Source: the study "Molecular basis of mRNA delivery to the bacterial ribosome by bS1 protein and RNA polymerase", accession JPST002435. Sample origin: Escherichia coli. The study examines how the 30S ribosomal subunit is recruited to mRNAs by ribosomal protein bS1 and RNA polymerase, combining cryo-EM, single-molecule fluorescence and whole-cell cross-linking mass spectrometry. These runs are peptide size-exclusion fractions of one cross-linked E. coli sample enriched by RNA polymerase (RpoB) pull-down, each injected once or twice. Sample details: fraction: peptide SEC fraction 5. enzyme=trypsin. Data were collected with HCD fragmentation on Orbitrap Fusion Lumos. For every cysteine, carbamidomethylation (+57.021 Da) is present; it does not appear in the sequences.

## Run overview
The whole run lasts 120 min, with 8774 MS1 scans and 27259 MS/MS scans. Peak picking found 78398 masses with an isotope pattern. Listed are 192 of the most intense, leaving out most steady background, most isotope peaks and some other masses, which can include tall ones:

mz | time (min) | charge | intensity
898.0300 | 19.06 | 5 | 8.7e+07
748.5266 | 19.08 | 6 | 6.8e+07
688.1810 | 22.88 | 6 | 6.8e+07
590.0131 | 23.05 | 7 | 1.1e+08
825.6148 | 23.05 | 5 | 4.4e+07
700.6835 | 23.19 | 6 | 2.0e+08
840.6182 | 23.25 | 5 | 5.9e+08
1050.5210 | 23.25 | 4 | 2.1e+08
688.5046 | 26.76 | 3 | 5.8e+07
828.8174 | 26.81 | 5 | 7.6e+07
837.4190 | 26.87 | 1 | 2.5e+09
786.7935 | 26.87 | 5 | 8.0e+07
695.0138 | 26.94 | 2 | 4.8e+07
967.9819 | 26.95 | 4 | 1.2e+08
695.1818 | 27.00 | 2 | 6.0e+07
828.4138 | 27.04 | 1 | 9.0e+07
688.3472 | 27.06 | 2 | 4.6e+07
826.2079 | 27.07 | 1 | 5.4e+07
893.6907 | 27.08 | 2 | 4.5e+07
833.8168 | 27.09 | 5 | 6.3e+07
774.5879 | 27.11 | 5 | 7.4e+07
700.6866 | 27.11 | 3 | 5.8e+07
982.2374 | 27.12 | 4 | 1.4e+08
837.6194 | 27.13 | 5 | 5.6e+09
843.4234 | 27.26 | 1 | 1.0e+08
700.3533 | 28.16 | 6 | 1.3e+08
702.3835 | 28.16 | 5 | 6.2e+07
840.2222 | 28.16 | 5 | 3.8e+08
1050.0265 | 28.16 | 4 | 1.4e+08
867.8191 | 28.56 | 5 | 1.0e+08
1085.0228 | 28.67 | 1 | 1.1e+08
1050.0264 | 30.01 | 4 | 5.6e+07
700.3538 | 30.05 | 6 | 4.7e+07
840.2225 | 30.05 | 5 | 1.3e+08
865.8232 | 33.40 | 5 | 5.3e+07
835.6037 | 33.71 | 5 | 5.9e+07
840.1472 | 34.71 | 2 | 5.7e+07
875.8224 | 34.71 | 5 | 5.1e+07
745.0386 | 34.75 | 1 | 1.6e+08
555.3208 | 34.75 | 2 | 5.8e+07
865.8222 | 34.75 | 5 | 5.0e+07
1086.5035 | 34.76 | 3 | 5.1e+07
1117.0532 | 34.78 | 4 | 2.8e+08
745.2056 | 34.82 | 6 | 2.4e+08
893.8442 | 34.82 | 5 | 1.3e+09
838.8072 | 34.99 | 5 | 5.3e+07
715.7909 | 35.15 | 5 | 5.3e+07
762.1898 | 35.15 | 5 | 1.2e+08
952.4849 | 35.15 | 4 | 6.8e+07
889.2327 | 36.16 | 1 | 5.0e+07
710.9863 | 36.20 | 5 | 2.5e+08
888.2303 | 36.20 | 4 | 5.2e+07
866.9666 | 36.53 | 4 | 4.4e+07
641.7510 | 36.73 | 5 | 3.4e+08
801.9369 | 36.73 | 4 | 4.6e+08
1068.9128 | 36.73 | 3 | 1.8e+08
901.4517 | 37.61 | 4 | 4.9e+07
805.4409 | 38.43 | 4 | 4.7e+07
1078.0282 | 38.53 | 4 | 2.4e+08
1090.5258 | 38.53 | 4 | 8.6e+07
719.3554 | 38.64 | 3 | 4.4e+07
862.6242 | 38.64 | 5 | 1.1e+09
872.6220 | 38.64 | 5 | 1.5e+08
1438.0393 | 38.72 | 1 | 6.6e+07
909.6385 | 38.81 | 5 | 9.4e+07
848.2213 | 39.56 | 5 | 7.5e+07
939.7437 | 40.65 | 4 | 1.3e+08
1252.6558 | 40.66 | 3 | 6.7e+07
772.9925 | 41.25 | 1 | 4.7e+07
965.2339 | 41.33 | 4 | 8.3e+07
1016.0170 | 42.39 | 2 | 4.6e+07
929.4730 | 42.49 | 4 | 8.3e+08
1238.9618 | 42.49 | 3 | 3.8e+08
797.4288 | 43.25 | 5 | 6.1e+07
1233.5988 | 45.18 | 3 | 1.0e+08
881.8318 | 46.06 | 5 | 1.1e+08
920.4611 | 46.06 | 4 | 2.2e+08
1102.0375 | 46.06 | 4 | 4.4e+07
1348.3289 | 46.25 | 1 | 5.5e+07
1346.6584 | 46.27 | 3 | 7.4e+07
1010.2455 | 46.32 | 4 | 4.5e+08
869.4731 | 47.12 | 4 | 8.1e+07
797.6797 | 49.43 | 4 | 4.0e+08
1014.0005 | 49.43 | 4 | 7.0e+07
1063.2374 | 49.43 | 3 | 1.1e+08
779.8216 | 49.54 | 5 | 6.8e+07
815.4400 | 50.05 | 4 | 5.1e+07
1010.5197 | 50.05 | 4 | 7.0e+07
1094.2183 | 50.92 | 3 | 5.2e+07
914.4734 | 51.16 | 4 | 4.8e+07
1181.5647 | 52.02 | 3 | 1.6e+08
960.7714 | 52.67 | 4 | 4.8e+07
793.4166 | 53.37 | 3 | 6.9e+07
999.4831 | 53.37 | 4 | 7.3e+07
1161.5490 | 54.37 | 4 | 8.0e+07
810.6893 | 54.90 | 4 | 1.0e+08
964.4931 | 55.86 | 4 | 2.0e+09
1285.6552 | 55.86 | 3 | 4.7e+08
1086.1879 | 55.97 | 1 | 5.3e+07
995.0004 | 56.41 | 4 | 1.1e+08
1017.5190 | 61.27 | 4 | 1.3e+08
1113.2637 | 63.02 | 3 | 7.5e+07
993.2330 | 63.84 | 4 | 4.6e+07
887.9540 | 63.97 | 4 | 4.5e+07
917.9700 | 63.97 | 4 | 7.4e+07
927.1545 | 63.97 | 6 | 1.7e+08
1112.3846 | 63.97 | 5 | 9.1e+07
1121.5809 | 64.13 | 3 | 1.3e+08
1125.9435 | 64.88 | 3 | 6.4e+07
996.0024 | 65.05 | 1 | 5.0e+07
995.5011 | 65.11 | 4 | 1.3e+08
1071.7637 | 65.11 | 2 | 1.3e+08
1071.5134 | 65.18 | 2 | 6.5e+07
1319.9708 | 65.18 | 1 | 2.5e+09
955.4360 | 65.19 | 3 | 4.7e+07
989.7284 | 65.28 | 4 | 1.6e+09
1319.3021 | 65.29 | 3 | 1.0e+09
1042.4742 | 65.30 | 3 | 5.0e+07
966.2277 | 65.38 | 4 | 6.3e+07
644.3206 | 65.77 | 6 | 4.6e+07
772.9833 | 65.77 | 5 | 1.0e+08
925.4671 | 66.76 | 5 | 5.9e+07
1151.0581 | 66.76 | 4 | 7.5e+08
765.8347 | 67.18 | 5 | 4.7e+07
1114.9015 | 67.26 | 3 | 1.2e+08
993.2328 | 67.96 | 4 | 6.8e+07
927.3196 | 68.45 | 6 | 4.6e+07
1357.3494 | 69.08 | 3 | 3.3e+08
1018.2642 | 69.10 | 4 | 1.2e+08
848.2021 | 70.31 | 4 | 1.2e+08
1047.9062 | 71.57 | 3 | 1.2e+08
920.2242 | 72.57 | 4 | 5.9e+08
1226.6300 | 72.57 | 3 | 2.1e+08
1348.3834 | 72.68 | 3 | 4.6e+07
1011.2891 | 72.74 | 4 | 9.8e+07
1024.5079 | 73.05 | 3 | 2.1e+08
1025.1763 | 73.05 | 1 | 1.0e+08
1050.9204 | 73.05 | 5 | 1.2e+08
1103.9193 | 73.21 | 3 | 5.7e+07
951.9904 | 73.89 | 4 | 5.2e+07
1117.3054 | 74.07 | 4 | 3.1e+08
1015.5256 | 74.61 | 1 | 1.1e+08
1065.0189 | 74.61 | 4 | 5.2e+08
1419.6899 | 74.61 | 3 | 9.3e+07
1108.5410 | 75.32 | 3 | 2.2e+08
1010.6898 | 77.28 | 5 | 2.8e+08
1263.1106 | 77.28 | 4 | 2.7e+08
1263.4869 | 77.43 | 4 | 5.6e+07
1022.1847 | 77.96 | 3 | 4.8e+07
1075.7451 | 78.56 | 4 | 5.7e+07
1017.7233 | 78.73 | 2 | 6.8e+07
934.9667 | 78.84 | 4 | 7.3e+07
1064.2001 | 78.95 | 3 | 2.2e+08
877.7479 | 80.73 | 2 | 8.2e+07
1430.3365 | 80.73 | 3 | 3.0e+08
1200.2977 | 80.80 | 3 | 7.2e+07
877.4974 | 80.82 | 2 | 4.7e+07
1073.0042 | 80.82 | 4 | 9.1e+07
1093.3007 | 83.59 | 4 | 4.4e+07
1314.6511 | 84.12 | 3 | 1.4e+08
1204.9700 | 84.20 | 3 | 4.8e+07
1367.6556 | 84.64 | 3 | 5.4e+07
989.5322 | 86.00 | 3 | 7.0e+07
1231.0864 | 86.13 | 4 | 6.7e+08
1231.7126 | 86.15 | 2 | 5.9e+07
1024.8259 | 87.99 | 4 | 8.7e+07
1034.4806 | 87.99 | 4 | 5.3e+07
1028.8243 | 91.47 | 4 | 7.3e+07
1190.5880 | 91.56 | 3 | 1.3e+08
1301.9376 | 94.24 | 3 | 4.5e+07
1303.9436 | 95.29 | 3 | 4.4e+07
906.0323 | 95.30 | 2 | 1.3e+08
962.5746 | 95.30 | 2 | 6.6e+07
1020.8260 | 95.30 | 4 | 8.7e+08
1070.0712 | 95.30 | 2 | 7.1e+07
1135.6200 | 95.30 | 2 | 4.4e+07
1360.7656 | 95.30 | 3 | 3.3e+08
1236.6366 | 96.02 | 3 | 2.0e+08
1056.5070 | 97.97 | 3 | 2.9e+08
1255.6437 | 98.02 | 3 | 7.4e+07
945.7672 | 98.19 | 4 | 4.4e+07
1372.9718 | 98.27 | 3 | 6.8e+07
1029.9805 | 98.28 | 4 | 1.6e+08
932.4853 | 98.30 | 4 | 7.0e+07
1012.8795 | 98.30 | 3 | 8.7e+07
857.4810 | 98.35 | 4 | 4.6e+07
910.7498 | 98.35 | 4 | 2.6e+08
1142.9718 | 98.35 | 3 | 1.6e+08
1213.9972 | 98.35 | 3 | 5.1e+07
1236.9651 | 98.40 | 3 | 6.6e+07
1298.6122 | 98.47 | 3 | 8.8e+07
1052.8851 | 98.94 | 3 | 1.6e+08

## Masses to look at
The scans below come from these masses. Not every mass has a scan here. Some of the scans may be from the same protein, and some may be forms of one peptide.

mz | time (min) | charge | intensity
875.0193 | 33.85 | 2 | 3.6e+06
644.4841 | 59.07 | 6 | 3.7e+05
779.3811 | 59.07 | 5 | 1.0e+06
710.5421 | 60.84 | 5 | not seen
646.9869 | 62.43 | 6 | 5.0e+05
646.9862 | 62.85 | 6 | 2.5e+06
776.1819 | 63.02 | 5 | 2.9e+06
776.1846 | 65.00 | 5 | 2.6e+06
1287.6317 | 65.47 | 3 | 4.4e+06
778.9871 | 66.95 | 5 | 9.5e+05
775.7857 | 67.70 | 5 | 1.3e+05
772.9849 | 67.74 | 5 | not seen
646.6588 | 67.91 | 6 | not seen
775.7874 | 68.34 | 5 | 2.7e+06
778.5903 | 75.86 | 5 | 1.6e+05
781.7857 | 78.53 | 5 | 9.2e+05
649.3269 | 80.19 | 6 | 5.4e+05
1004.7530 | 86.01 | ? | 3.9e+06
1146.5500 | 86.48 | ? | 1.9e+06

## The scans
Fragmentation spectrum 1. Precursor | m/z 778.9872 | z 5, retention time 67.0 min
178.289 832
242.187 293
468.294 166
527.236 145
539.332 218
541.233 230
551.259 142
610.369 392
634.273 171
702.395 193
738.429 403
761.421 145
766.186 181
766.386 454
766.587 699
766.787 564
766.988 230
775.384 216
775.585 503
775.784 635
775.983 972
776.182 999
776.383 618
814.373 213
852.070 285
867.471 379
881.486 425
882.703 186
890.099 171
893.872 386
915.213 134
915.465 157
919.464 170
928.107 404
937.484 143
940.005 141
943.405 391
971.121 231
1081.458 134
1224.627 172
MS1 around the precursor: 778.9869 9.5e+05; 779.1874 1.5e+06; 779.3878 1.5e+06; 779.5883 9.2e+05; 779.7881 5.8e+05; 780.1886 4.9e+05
Sequences that fit:
#1 MSM[+15.9949]GHEVVGHWFNEEVKENLALLDE[+14.0157]VEQAAHALK	15%
#2 M[+15.9949]SMGHEVVGHWFNEEVKENLALLDE[+14.0157]VEQAAHALK	10%
#3 M[+15.9949]SMGHEVVGHWFNEEVKENLALLDEVE[+14.0157]QAAHALK	10%
Same sequence; the site is what is uncertain.
Peak identities for the leading candidate: 468.294 [y4] | 539.332 [y5] | 610.369 [y6] | 738.429 [y7] | 867.471 [y8] | 1224.627 [y11] | 761.421 [y14²⁺] | 702.395 [y19³⁺] | 937.484 [y24³⁺] | 1081.458 [b10] | 541.233 [b10²⁺] | 634.273 [b11²⁺] | 893.872 [b15²⁺] | 943.405 [b16²⁺] | 814.373 [b21³⁺] | 852.070 [b22³⁺] | 928.107 [b24³⁺] | 242.187 [y2-H2O] | 766.186 [prec-CH4SO⁵⁺] | 775.384 [prec-H2O⁵⁺] | 775.585 [prec-NH3⁵⁺] | 766.386 [prec-CH4SO⁵⁺ iso1] | 766.587 [prec-CH4SO⁵⁺ iso2] | 766.787 [prec-CH4SO⁵⁺ iso3] | 775.784 [prec-NH3⁵⁺ iso1] | 775.983 [prec-NH3⁵⁺ iso2] | 776.182 [prec-NH3⁵⁺ iso3]

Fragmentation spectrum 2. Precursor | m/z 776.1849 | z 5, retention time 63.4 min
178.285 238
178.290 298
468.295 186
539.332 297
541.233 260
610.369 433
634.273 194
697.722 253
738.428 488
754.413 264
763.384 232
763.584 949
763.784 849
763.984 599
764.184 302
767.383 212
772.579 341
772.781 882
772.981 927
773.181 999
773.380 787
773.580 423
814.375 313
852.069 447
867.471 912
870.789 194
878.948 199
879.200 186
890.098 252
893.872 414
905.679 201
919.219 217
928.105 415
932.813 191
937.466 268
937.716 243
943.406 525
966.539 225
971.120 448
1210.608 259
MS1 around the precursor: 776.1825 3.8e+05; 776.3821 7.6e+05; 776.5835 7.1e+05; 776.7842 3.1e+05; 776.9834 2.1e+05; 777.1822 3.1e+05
Sequences that fit:
#1 MSM[+15.9949]GHEVVGHWFNEEVKENLALLDEVEQAAHALK	50%
#2 M[+15.9949]SMGHEVVGHWFNEEVKENLALLDEVEQAAHALK	35%
Same sequence; the site is what is uncertain.
Peak identities for the leading candidate: 468.295 [y4] | 539.332 [y5] | 610.369 [y6] | 738.428 [y7] | 867.471 [y8] | 966.539 [y9] | 1210.608 [y11] | 754.413 [y14²⁺] | 697.722 [y19³⁺] | 870.789 [y23³⁺] | 932.813 [y24³⁺] | 541.233 [b10²⁺] | 634.273 [b11²⁺] | 893.872 [b15²⁺] | 943.406 [b16²⁺] | 814.375 [b21³⁺] | 852.069 [b22³⁺] | 928.105 [b24³⁺] | 971.120 [b25³⁺] | 763.384 [prec-CH4SO⁵⁺] | 772.579 [prec-H2O⁵⁺] | 772.781 [prec-NH3⁵⁺] | 763.584 [prec-CH4SO⁵⁺ iso1] | 763.784 [prec-CH4SO⁵⁺ iso2] | 763.984 [prec-CH4SO⁵⁺ iso3] | 772.981 [prec-NH3⁵⁺ iso1] | 773.181 [prec-NH3⁵⁺ iso2] | 773.380 [prec-NH3⁵⁺ iso3]

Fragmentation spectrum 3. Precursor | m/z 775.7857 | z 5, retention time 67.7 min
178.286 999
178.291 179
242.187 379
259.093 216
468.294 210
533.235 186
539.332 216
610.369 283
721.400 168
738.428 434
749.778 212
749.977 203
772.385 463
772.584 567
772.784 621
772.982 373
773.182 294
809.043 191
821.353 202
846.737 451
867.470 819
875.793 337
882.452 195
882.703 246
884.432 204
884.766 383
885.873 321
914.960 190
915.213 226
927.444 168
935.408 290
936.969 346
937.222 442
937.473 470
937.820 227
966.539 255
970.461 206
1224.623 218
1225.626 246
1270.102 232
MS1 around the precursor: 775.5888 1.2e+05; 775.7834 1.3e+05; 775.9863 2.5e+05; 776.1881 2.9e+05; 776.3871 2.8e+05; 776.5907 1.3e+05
Sequences that fit: no reliable match

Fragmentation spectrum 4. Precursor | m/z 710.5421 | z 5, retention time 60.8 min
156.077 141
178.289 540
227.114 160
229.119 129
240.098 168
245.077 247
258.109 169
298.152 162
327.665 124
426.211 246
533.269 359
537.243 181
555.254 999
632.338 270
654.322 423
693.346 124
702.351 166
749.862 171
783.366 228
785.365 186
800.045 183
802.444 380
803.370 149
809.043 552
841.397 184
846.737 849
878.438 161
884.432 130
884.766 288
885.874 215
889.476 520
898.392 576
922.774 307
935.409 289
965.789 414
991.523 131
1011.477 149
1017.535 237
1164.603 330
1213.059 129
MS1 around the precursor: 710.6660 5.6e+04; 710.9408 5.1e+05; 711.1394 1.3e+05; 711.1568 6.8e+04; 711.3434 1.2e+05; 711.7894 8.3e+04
Sequences that fit:
#1 MSMGHEVVGHWFNEEVKENLALLDEVEQAAH	90%
Peak identities: 156.077 [y1] | 227.114 [y2] | 298.152 [y3] | 426.211 [y4] | 555.254 [y5] | 654.322 [y6] | 327.665 [y6²⁺] | 783.366 [y7] | 898.392 [y8] | 1011.477 [y9] | 885.874 [b15²⁺] | 935.409 [b16²⁺] | 785.365 [b20³⁺] | 1213.059 [b21²⁺] | 809.043 [b21³⁺] | 846.737 [b22³⁺] | 884.432 [b23³⁺] | 922.774 [b24³⁺] | 965.789 [b25³⁺] | 537.243 [y5-H2O] | 229.119 [internal EV] | 240.098 [internal EQ-H2O] | 245.077 [internal DE] | 258.109 [internal EQ] | 884.766 [b23³⁺ iso1]

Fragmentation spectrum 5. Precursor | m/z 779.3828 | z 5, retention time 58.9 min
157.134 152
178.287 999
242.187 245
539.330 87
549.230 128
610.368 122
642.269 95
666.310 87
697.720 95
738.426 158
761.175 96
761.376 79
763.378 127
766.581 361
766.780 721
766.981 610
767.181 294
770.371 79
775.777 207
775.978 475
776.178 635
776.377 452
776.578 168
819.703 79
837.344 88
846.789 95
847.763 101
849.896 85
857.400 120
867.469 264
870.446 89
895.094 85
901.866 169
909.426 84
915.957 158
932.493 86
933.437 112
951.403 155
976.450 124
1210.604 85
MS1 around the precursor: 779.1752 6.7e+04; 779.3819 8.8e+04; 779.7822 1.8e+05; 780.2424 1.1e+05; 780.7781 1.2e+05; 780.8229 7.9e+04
Sequences that fit:
#1 M[+15.9949]SM[+15.9949]GHEVVGHWFNEEVKENLALLDEVEQAAHALK	90%
Peak identities: 539.330 [y5] | 610.368 [y6] | 738.426 [y7] | 867.469 [y8] | 1210.604 [y11] | 932.493 [y17²⁺] | 697.720 [y19³⁺] | 549.230 [b10²⁺] | 642.269 [b11²⁺] | 837.344 [b14²⁺] | 901.866 [b15²⁺] | 951.403 [b16²⁺] | 819.703 [b21³⁺] | 857.400 [b22³⁺] | 895.094 [b23³⁺] | 933.437 [b24³⁺] | 976.450 [b25³⁺] | 242.187 [y2-H2O] | 766.581 [prec-CH4SO⁵⁺] | 775.777 [prec-H2O⁵⁺] | 775.978 [prec-NH3⁵⁺] | 766.780 [prec-CH4SO⁵⁺ iso1] | 766.981 [prec-CH4SO⁵⁺ iso2] | 767.181 [prec-CH4SO⁵⁺ iso3] | 776.178 [prec-NH3⁵⁺ iso1] | 776.377 [prec-NH3⁵⁺ iso2] | 776.578 [prec-NH3⁵⁺ iso3]

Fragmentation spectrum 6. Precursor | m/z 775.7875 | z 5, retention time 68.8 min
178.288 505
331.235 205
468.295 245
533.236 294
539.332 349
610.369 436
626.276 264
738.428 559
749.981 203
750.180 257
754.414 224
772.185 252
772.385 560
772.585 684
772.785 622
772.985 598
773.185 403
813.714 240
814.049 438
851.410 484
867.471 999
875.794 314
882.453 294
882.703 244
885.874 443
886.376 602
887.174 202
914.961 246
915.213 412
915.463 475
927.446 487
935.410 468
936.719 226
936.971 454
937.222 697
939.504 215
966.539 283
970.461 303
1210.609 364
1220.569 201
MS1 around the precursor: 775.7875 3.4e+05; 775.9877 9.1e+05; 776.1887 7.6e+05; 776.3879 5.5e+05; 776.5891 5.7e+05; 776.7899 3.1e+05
Relative to scan 5, the neutral mass is about 17.98 Da lighter. Recurring here: that scan's y5, y6, y7, y8 and y11. Moved by the same mass, divided by the ion's charge: that scan's b21³⁺ to 813.714, b22³⁺ to 851.410, b24³⁺ to 927.446, b25³⁺ to 970.461.
Sequences that fit:
#1 MSMGHEVVGHWFNEEVKE[+14.0157]NLALLDEVEQAAHALK	85%
Peak identities: 331.235 [y3] | 468.295 [y4] | 539.332 [y5] | 610.369 [y6] | 738.428 [y7] | 867.471 [y8] | 966.539 [y9] | 1210.609 [y11] | 754.414 [y14²⁺] | 939.504 [y17²⁺] | 533.236 [b10²⁺] | 626.276 [b11²⁺] | 885.874 [b15²⁺] | 935.410 [b16²⁺] | 813.714 [b21³⁺] | 851.410 [b22³⁺] | 927.446 [b24³⁺] | 970.461 [b25³⁺] | 772.185 [prec-H2O⁵⁺] | 772.385 [prec-NH3⁵⁺] | 772.585 [prec-NH3⁵⁺ iso1] | 772.785 [prec-NH3⁵⁺ iso2] | 772.985 [prec-NH3⁵⁺ iso3] | 814.049 [b21³⁺ iso1] | 886.376 [b15²⁺ iso1]

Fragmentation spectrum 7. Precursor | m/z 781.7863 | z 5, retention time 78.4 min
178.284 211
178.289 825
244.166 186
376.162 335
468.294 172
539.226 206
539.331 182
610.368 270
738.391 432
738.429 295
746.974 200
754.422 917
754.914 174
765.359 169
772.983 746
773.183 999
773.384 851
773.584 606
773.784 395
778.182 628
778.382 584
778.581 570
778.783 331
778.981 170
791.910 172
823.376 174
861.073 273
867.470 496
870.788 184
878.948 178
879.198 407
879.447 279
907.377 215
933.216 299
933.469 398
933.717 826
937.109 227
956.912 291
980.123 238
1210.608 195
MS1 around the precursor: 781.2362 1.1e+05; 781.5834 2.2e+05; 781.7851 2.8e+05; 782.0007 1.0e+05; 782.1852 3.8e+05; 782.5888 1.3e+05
Sequences that fit: none found

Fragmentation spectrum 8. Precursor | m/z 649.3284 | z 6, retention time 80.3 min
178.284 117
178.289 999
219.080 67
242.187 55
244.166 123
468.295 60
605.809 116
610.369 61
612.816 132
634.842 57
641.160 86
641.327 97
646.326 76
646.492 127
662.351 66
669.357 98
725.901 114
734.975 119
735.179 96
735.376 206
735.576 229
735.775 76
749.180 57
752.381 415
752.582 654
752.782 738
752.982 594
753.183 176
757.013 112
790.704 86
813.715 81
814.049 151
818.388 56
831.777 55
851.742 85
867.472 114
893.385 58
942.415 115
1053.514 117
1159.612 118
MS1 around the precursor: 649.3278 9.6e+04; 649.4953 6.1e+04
Sequences that fit: unidentified

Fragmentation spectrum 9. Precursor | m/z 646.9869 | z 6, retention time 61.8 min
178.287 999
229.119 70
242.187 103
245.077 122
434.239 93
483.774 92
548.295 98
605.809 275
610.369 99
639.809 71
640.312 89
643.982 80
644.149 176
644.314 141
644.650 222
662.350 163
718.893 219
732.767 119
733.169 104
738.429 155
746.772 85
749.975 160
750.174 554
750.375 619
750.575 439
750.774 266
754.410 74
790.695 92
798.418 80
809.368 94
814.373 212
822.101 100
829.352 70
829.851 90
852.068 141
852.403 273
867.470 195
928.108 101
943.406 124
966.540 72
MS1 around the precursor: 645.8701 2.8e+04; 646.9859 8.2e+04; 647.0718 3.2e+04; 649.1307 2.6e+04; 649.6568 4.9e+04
Relative to scan 5, the neutral mass is about 16.00 Da lighter. The peaks in common include scan 5's y6, y7 and y8. Shifted by that mass, divided by the ion's charge: that scan's b14²⁺ to 829.352, b16²⁺ to 943.406, b21³⁺ to 814.373, b22³⁺ to 852.068, b24³⁺ to 928.108.
Sequences that fit:
#1 MSM[+15.9949]GHEVVGHWFNEEVKENLALLDEVEQAAHALK	60%
#2 M[+15.9949]SMGHEVVGHWFNEEVKENLALLDEVEQAAHALK	30%
Same sequence; the site is what is uncertain.
Peak identities for the leading candidate: 610.369 [y6] | 738.429 [y7] | 867.470 [y8] | 434.239 [y8²⁺] | 966.540 [y9] | 483.774 [y9²⁺] | 548.295 [y10²⁺] | 605.809 [y11²⁺] | 662.350 [y12²⁺] | 718.893 [y13²⁺] | 754.410 [y14²⁺] | 829.352 [b14²⁺] | 943.406 [b16²⁺] | 790.695 [b20³⁺] | 814.373 [b21³⁺] | 852.068 [b22³⁺] | 928.108 [b24³⁺] | 242.187 [y2-H2O] | 643.982 [prec-H2O⁶⁺] | 644.149 [prec-NH3⁶⁺] | 644.314 [prec-NH3⁶⁺ iso1] | 829.851 [b14²⁺ iso1] | 852.403 [b22³⁺ iso1]

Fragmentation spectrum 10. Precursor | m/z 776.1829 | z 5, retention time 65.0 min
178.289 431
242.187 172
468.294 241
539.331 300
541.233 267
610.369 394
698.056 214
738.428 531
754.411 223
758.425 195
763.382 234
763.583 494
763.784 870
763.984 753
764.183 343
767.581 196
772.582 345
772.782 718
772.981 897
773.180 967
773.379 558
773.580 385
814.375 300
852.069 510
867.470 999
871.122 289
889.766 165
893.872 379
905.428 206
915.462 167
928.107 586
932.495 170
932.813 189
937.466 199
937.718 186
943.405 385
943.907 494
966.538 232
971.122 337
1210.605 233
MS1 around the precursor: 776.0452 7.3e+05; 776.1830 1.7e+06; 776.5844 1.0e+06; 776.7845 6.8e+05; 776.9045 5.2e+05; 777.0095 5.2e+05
Sequences that fit:
#1 MSM[+15.9949]GHEVVGHWFNEEVKENLALLDEVEQAAHALK	50%
#2 M[+15.9949]SMGHEVVGHWFNEEVKENLALLDEVEQAAHALK	40%
Same sequence; the site is what is uncertain.
Peak identities for the leading candidate: 468.294 [y4] | 539.331 [y5] | 610.369 [y6] | 738.428 [y7] | 867.470 [y8] | 966.538 [y9] | 1210.605 [y11] | 754.411 [y14²⁺] | 932.495 [y17²⁺] | 932.813 [y24³⁺] | 541.233 [b10²⁺] | 893.872 [b15²⁺] | 943.405 [b16²⁺] | 814.375 [b21³⁺] | 852.069 [b22³⁺] | 889.766 [b23³⁺] | 928.107 [b24³⁺] | 971.122 [b25³⁺] | 242.187 [y2-H2O] | 763.382 [prec-CH4SO⁵⁺] | 772.582 [prec-H2O⁵⁺] | 772.782 [prec-NH3⁵⁺] | 763.583 [prec-CH4SO⁵⁺ iso1] | 763.784 [prec-CH4SO⁵⁺ iso2] | 763.984 [prec-CH4SO⁵⁺ iso3] | 772.981 [prec-NH3⁵⁺ iso1] | 773.180 [prec-NH3⁵⁺ iso2] | 773.379 [prec-NH3⁵⁺ iso3] | 943.907 [b16²⁺ iso1]

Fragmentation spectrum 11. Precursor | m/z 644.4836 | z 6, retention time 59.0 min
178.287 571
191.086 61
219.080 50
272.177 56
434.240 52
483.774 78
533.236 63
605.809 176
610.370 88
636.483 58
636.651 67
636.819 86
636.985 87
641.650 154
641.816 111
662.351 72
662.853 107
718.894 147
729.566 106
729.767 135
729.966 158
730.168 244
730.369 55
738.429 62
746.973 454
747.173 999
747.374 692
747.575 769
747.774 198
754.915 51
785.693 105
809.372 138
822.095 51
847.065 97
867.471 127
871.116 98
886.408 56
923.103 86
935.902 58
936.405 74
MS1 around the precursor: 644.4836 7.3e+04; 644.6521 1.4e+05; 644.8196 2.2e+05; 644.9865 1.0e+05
Compared with scan 6, the neutral mass is about 13.04 Da lighter. Shared peaks include that scan's b10²⁺, y6, y7 and y8. Moved by the same mass, divided by the ion's charge: scan 6's b21³⁺ to 809.372, b22³⁺ to 847.065, b24³⁺ to 923.103.
Sequences that fit:
#1 MSMGHEVVGHWFN[+0.9840]EEVKENLALLDEVEQAAHALK	60%
#2 MSMGHEVVGHWFNEEVKEN[+0.9840]LALLDEVEQAAHALK	15%
Same sequence; the site is what is uncertain.
Peak identities for the leading candidate: 610.370 [y6] | 738.429 [y7] | 867.471 [y8] | 434.240 [y8²⁺] | 483.774 [y9²⁺] | 605.809 [y11²⁺] | 662.351 [y12²⁺] | 718.894 [y13²⁺] | 822.095 [y22³⁺] | 871.116 [y23³⁺] | 219.080 [b2] | 533.236 [b10²⁺] | 935.902 [b16²⁺] | 785.693 [b20³⁺] | 809.372 [b21³⁺] | 847.065 [b22³⁺] | 923.103 [b24³⁺] | 191.086 [a2] | 641.650 [prec-NH3⁶⁺] | 641.816 [prec-NH3⁶⁺ iso1] | 662.853 [y12²⁺ iso1] | 936.405 [b16²⁺ iso1]

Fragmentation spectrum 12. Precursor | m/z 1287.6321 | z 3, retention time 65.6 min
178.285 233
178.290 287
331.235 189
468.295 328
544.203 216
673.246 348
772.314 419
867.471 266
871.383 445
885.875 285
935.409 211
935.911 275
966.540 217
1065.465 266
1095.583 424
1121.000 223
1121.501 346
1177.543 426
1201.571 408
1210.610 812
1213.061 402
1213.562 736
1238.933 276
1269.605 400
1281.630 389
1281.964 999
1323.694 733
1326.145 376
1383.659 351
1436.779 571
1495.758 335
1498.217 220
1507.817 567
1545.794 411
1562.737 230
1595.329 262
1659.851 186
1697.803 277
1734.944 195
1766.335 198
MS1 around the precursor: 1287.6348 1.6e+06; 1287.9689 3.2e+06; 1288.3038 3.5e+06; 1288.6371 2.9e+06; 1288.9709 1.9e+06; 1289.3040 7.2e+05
Relative to scan 6, this peptide measures about 14.03 Da lighter. Recurring here: scan 6's b15²⁺, b16²⁺, y3, y4, y8, y9 and y11.
Sequences that fit:
#1 MSMGHEVVGHWFNEEVKENLALLDEVEQAAHALK	99%
Peak identities: 331.235 [y3] | 468.295 [y4] | 867.471 [y8] | 966.540 [y9] | 1095.583 [y10] | 1210.610 [y11] | 1323.694 [y12] | 1436.779 [y13] | 1507.817 [y14] | 1734.944 [y16] | 1495.758 [y26²⁺] | 544.203 [b5] | 673.246 [b6] | 772.314 [b7] | 871.383 [b8] | 1065.465 [b10] | 885.875 [b15²⁺] | 935.409 [b16²⁺] | 1121.000 [b19²⁺] | 1177.543 [b20²⁺] | 1213.061 [b21²⁺] | 1269.605 [b22²⁺] | 1326.145 [b23²⁺] | 1383.659 [b24²⁺] | 1281.630 [prec-H2O³⁺] | 1281.964 [prec-NH3³⁺] | 935.911 [b16²⁺ iso1] | 1121.501 [b19²⁺ iso1] | 1213.562 [b21²⁺ iso1]

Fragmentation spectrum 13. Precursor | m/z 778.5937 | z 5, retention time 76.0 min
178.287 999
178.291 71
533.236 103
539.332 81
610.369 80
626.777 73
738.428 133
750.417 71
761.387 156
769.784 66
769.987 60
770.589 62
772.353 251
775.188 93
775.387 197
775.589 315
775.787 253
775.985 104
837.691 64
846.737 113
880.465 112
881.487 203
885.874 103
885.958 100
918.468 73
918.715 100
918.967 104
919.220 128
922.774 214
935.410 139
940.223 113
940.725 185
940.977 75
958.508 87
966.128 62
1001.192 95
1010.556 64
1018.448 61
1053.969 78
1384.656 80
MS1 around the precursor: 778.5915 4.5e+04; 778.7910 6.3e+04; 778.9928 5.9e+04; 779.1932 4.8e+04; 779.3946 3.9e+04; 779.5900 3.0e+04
Sequences that fit: no reliable match

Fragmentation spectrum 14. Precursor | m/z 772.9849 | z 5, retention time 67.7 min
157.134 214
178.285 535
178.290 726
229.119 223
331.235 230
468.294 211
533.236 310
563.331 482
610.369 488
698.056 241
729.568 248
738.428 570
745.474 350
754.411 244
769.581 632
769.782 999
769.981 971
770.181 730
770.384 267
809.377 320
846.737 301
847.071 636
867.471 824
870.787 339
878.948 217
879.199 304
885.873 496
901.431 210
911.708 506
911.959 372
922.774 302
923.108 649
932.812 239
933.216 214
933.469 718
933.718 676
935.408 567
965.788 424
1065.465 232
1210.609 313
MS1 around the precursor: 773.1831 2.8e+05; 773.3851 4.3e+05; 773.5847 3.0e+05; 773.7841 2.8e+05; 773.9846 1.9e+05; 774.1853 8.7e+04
Same neutral mass as scan 12, in a different charge state, but 2 min later. Recurring here: that scan's b10, b15²⁺, b16²⁺, y3, y4, y8 and y11.
Sequences that fit:
#1 MSMGHEVVGHWFNEEVKENLALLDEVEQAAHALK	90%
Peak identities: 331.235 [y3] | 468.294 [y4] | 610.369 [y6] | 738.428 [y7] | 867.471 [y8] | 1210.609 [y11] | 754.411 [y14²⁺] | 870.787 [y23³⁺] | 932.812 [y24³⁺] | 1065.465 [b10] | 533.236 [b10²⁺] | 885.873 [b15²⁺] | 935.408 [b16²⁺] | 846.737 [b22³⁺] | 922.774 [b24³⁺] | 965.788 [b25³⁺] | 769.581 [prec-NH3⁵⁺] | 769.782 [prec-NH3⁵⁺ iso1] | 769.981 [prec-NH3⁵⁺ iso2] | 770.181 [prec-NH3⁵⁺ iso3] | 847.071 [b22³⁺ iso1] | 923.108 [b24³⁺ iso1]

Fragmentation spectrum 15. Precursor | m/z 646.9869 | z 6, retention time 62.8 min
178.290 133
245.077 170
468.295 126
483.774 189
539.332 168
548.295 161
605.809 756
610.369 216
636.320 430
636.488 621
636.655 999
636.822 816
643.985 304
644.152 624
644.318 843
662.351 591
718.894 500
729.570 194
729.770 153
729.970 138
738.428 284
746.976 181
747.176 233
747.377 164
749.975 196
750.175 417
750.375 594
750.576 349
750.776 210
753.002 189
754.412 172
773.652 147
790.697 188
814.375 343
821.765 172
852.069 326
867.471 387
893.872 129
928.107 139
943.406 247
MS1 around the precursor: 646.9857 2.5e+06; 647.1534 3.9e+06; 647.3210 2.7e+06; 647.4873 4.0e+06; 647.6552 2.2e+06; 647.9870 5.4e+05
Against scan 5, this peptide measures about 16.00 Da lighter. The peaks in common include that scan's y5, y6, y7 and y8. Shifted by that mass, divided by the ion's charge: that scan's b15²⁺ to 893.872, b16²⁺ to 943.406, b21³⁺ to 814.375, b22³⁺ to 852.069, b24³⁺ to 928.107.
Sequences that fit:
#1 MSM[+15.9949]GHEVVGHWFNEEVKENLALLDEVEQAAHALK	60%
#2 M[+15.9949]SMGHEVVGHWFNEEVKENLALLDEVEQAAHALK	25%
Same sequence; the site is what is uncertain.
Peak identities for the leading candidate: 468.295 [y4] | 539.332 [y5] | 610.369 [y6] | 738.428 [y7] | 867.471 [y8] | 483.774 [y9²⁺] | 548.295 [y10²⁺] | 605.809 [y11²⁺] | 662.351 [y12²⁺] | 718.894 [y13²⁺] | 754.412 [y14²⁺] | 821.765 [y22³⁺] | 893.872 [b15²⁺] | 943.406 [b16²⁺] | 753.002 [b19³⁺] | 790.697 [b20³⁺] | 814.375 [b21³⁺] | 852.069 [b22³⁺] | 928.107 [b24³⁺] | 636.320 [prec-CH4SO⁶⁺] | 643.985 [prec-H2O⁶⁺] | 644.152 [prec-NH3⁶⁺] | 245.077 [internal DE] | 636.488 [prec-CH4SO⁶⁺ iso1] | 636.655 [prec-CH4SO⁶⁺ iso2] | 636.822 [prec-CH4SO⁶⁺ iso3] | 644.318 [prec-NH3⁶⁺ iso1]

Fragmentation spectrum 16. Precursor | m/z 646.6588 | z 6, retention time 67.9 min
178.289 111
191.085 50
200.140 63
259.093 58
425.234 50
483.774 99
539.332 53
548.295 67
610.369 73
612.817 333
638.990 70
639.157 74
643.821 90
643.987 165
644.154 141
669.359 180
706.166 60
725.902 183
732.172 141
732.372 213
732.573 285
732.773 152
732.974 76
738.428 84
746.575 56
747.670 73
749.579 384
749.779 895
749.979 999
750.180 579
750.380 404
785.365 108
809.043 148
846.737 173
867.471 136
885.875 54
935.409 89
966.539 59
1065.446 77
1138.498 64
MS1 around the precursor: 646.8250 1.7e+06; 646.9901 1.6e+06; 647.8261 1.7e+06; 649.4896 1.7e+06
Sequences that fit: unknown

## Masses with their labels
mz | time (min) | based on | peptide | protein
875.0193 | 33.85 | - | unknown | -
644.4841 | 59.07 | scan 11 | MSMGHEVVGHWFN[+0.9840]EEVKENLALLDEVEQAAHALK (uncertain) | yacL, if the peptide is right
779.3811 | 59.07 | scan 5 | M[+15.9949]SM[+15.9949]GHEVVGHWFNEEVKENLALLDEVEQAAHALK | yacL
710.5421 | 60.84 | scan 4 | MSMGHEVVGHWFNEEVKENLALLDEVEQAAH | yacL
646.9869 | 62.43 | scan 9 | MSM[+15.9949]GHEVVGHWFNEEVKENLALLDEVEQAAHALK (site uncertain) | yacL
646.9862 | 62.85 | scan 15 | MSM[+15.9949]GHEVVGHWFNEEVKENLALLDEVEQAAHALK (site uncertain) | yacL
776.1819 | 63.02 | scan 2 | MSM[+15.9949]GHEVVGHWFNEEVKENLALLDEVEQAAHALK (site uncertain) | yacL
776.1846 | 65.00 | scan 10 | MSM[+15.9949]GHEVVGHWFNEEVKENLALLDEVEQAAHALK (site uncertain) | yacL
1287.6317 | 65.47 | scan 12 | MSMGHEVVGHWFNEEVKENLALLDEVEQAAHALK | yacL
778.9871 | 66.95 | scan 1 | MSM[+15.9949]GHEVVGHWFNEEVKENLALLDE[+14.0157]VEQAAHALK (only a guess) | yacL, if the peptide is right
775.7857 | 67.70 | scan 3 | unknown | -
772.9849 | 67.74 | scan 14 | MSMGHEVVGHWFNEEVKENLALLDEVEQAAHALK | yacL
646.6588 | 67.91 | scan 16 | unknown | -
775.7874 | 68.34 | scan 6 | MSMGHEVVGHWFNEEVKE[+14.0157]NLALLDEVEQAAHALK | yacL
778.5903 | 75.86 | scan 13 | unknown | -
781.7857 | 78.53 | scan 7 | unknown | -
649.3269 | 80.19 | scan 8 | unknown | -
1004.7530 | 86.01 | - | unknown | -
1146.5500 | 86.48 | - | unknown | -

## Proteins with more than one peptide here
- Scans 2, 4, 5, 6, 9, 10, 12, 14 and 15: 2 peptides of UPF0231 protein YacL (yacL, P0A8E6). These scans cover residues 17-50 of its 120 residues. Scans 1 and 11 may belong here too.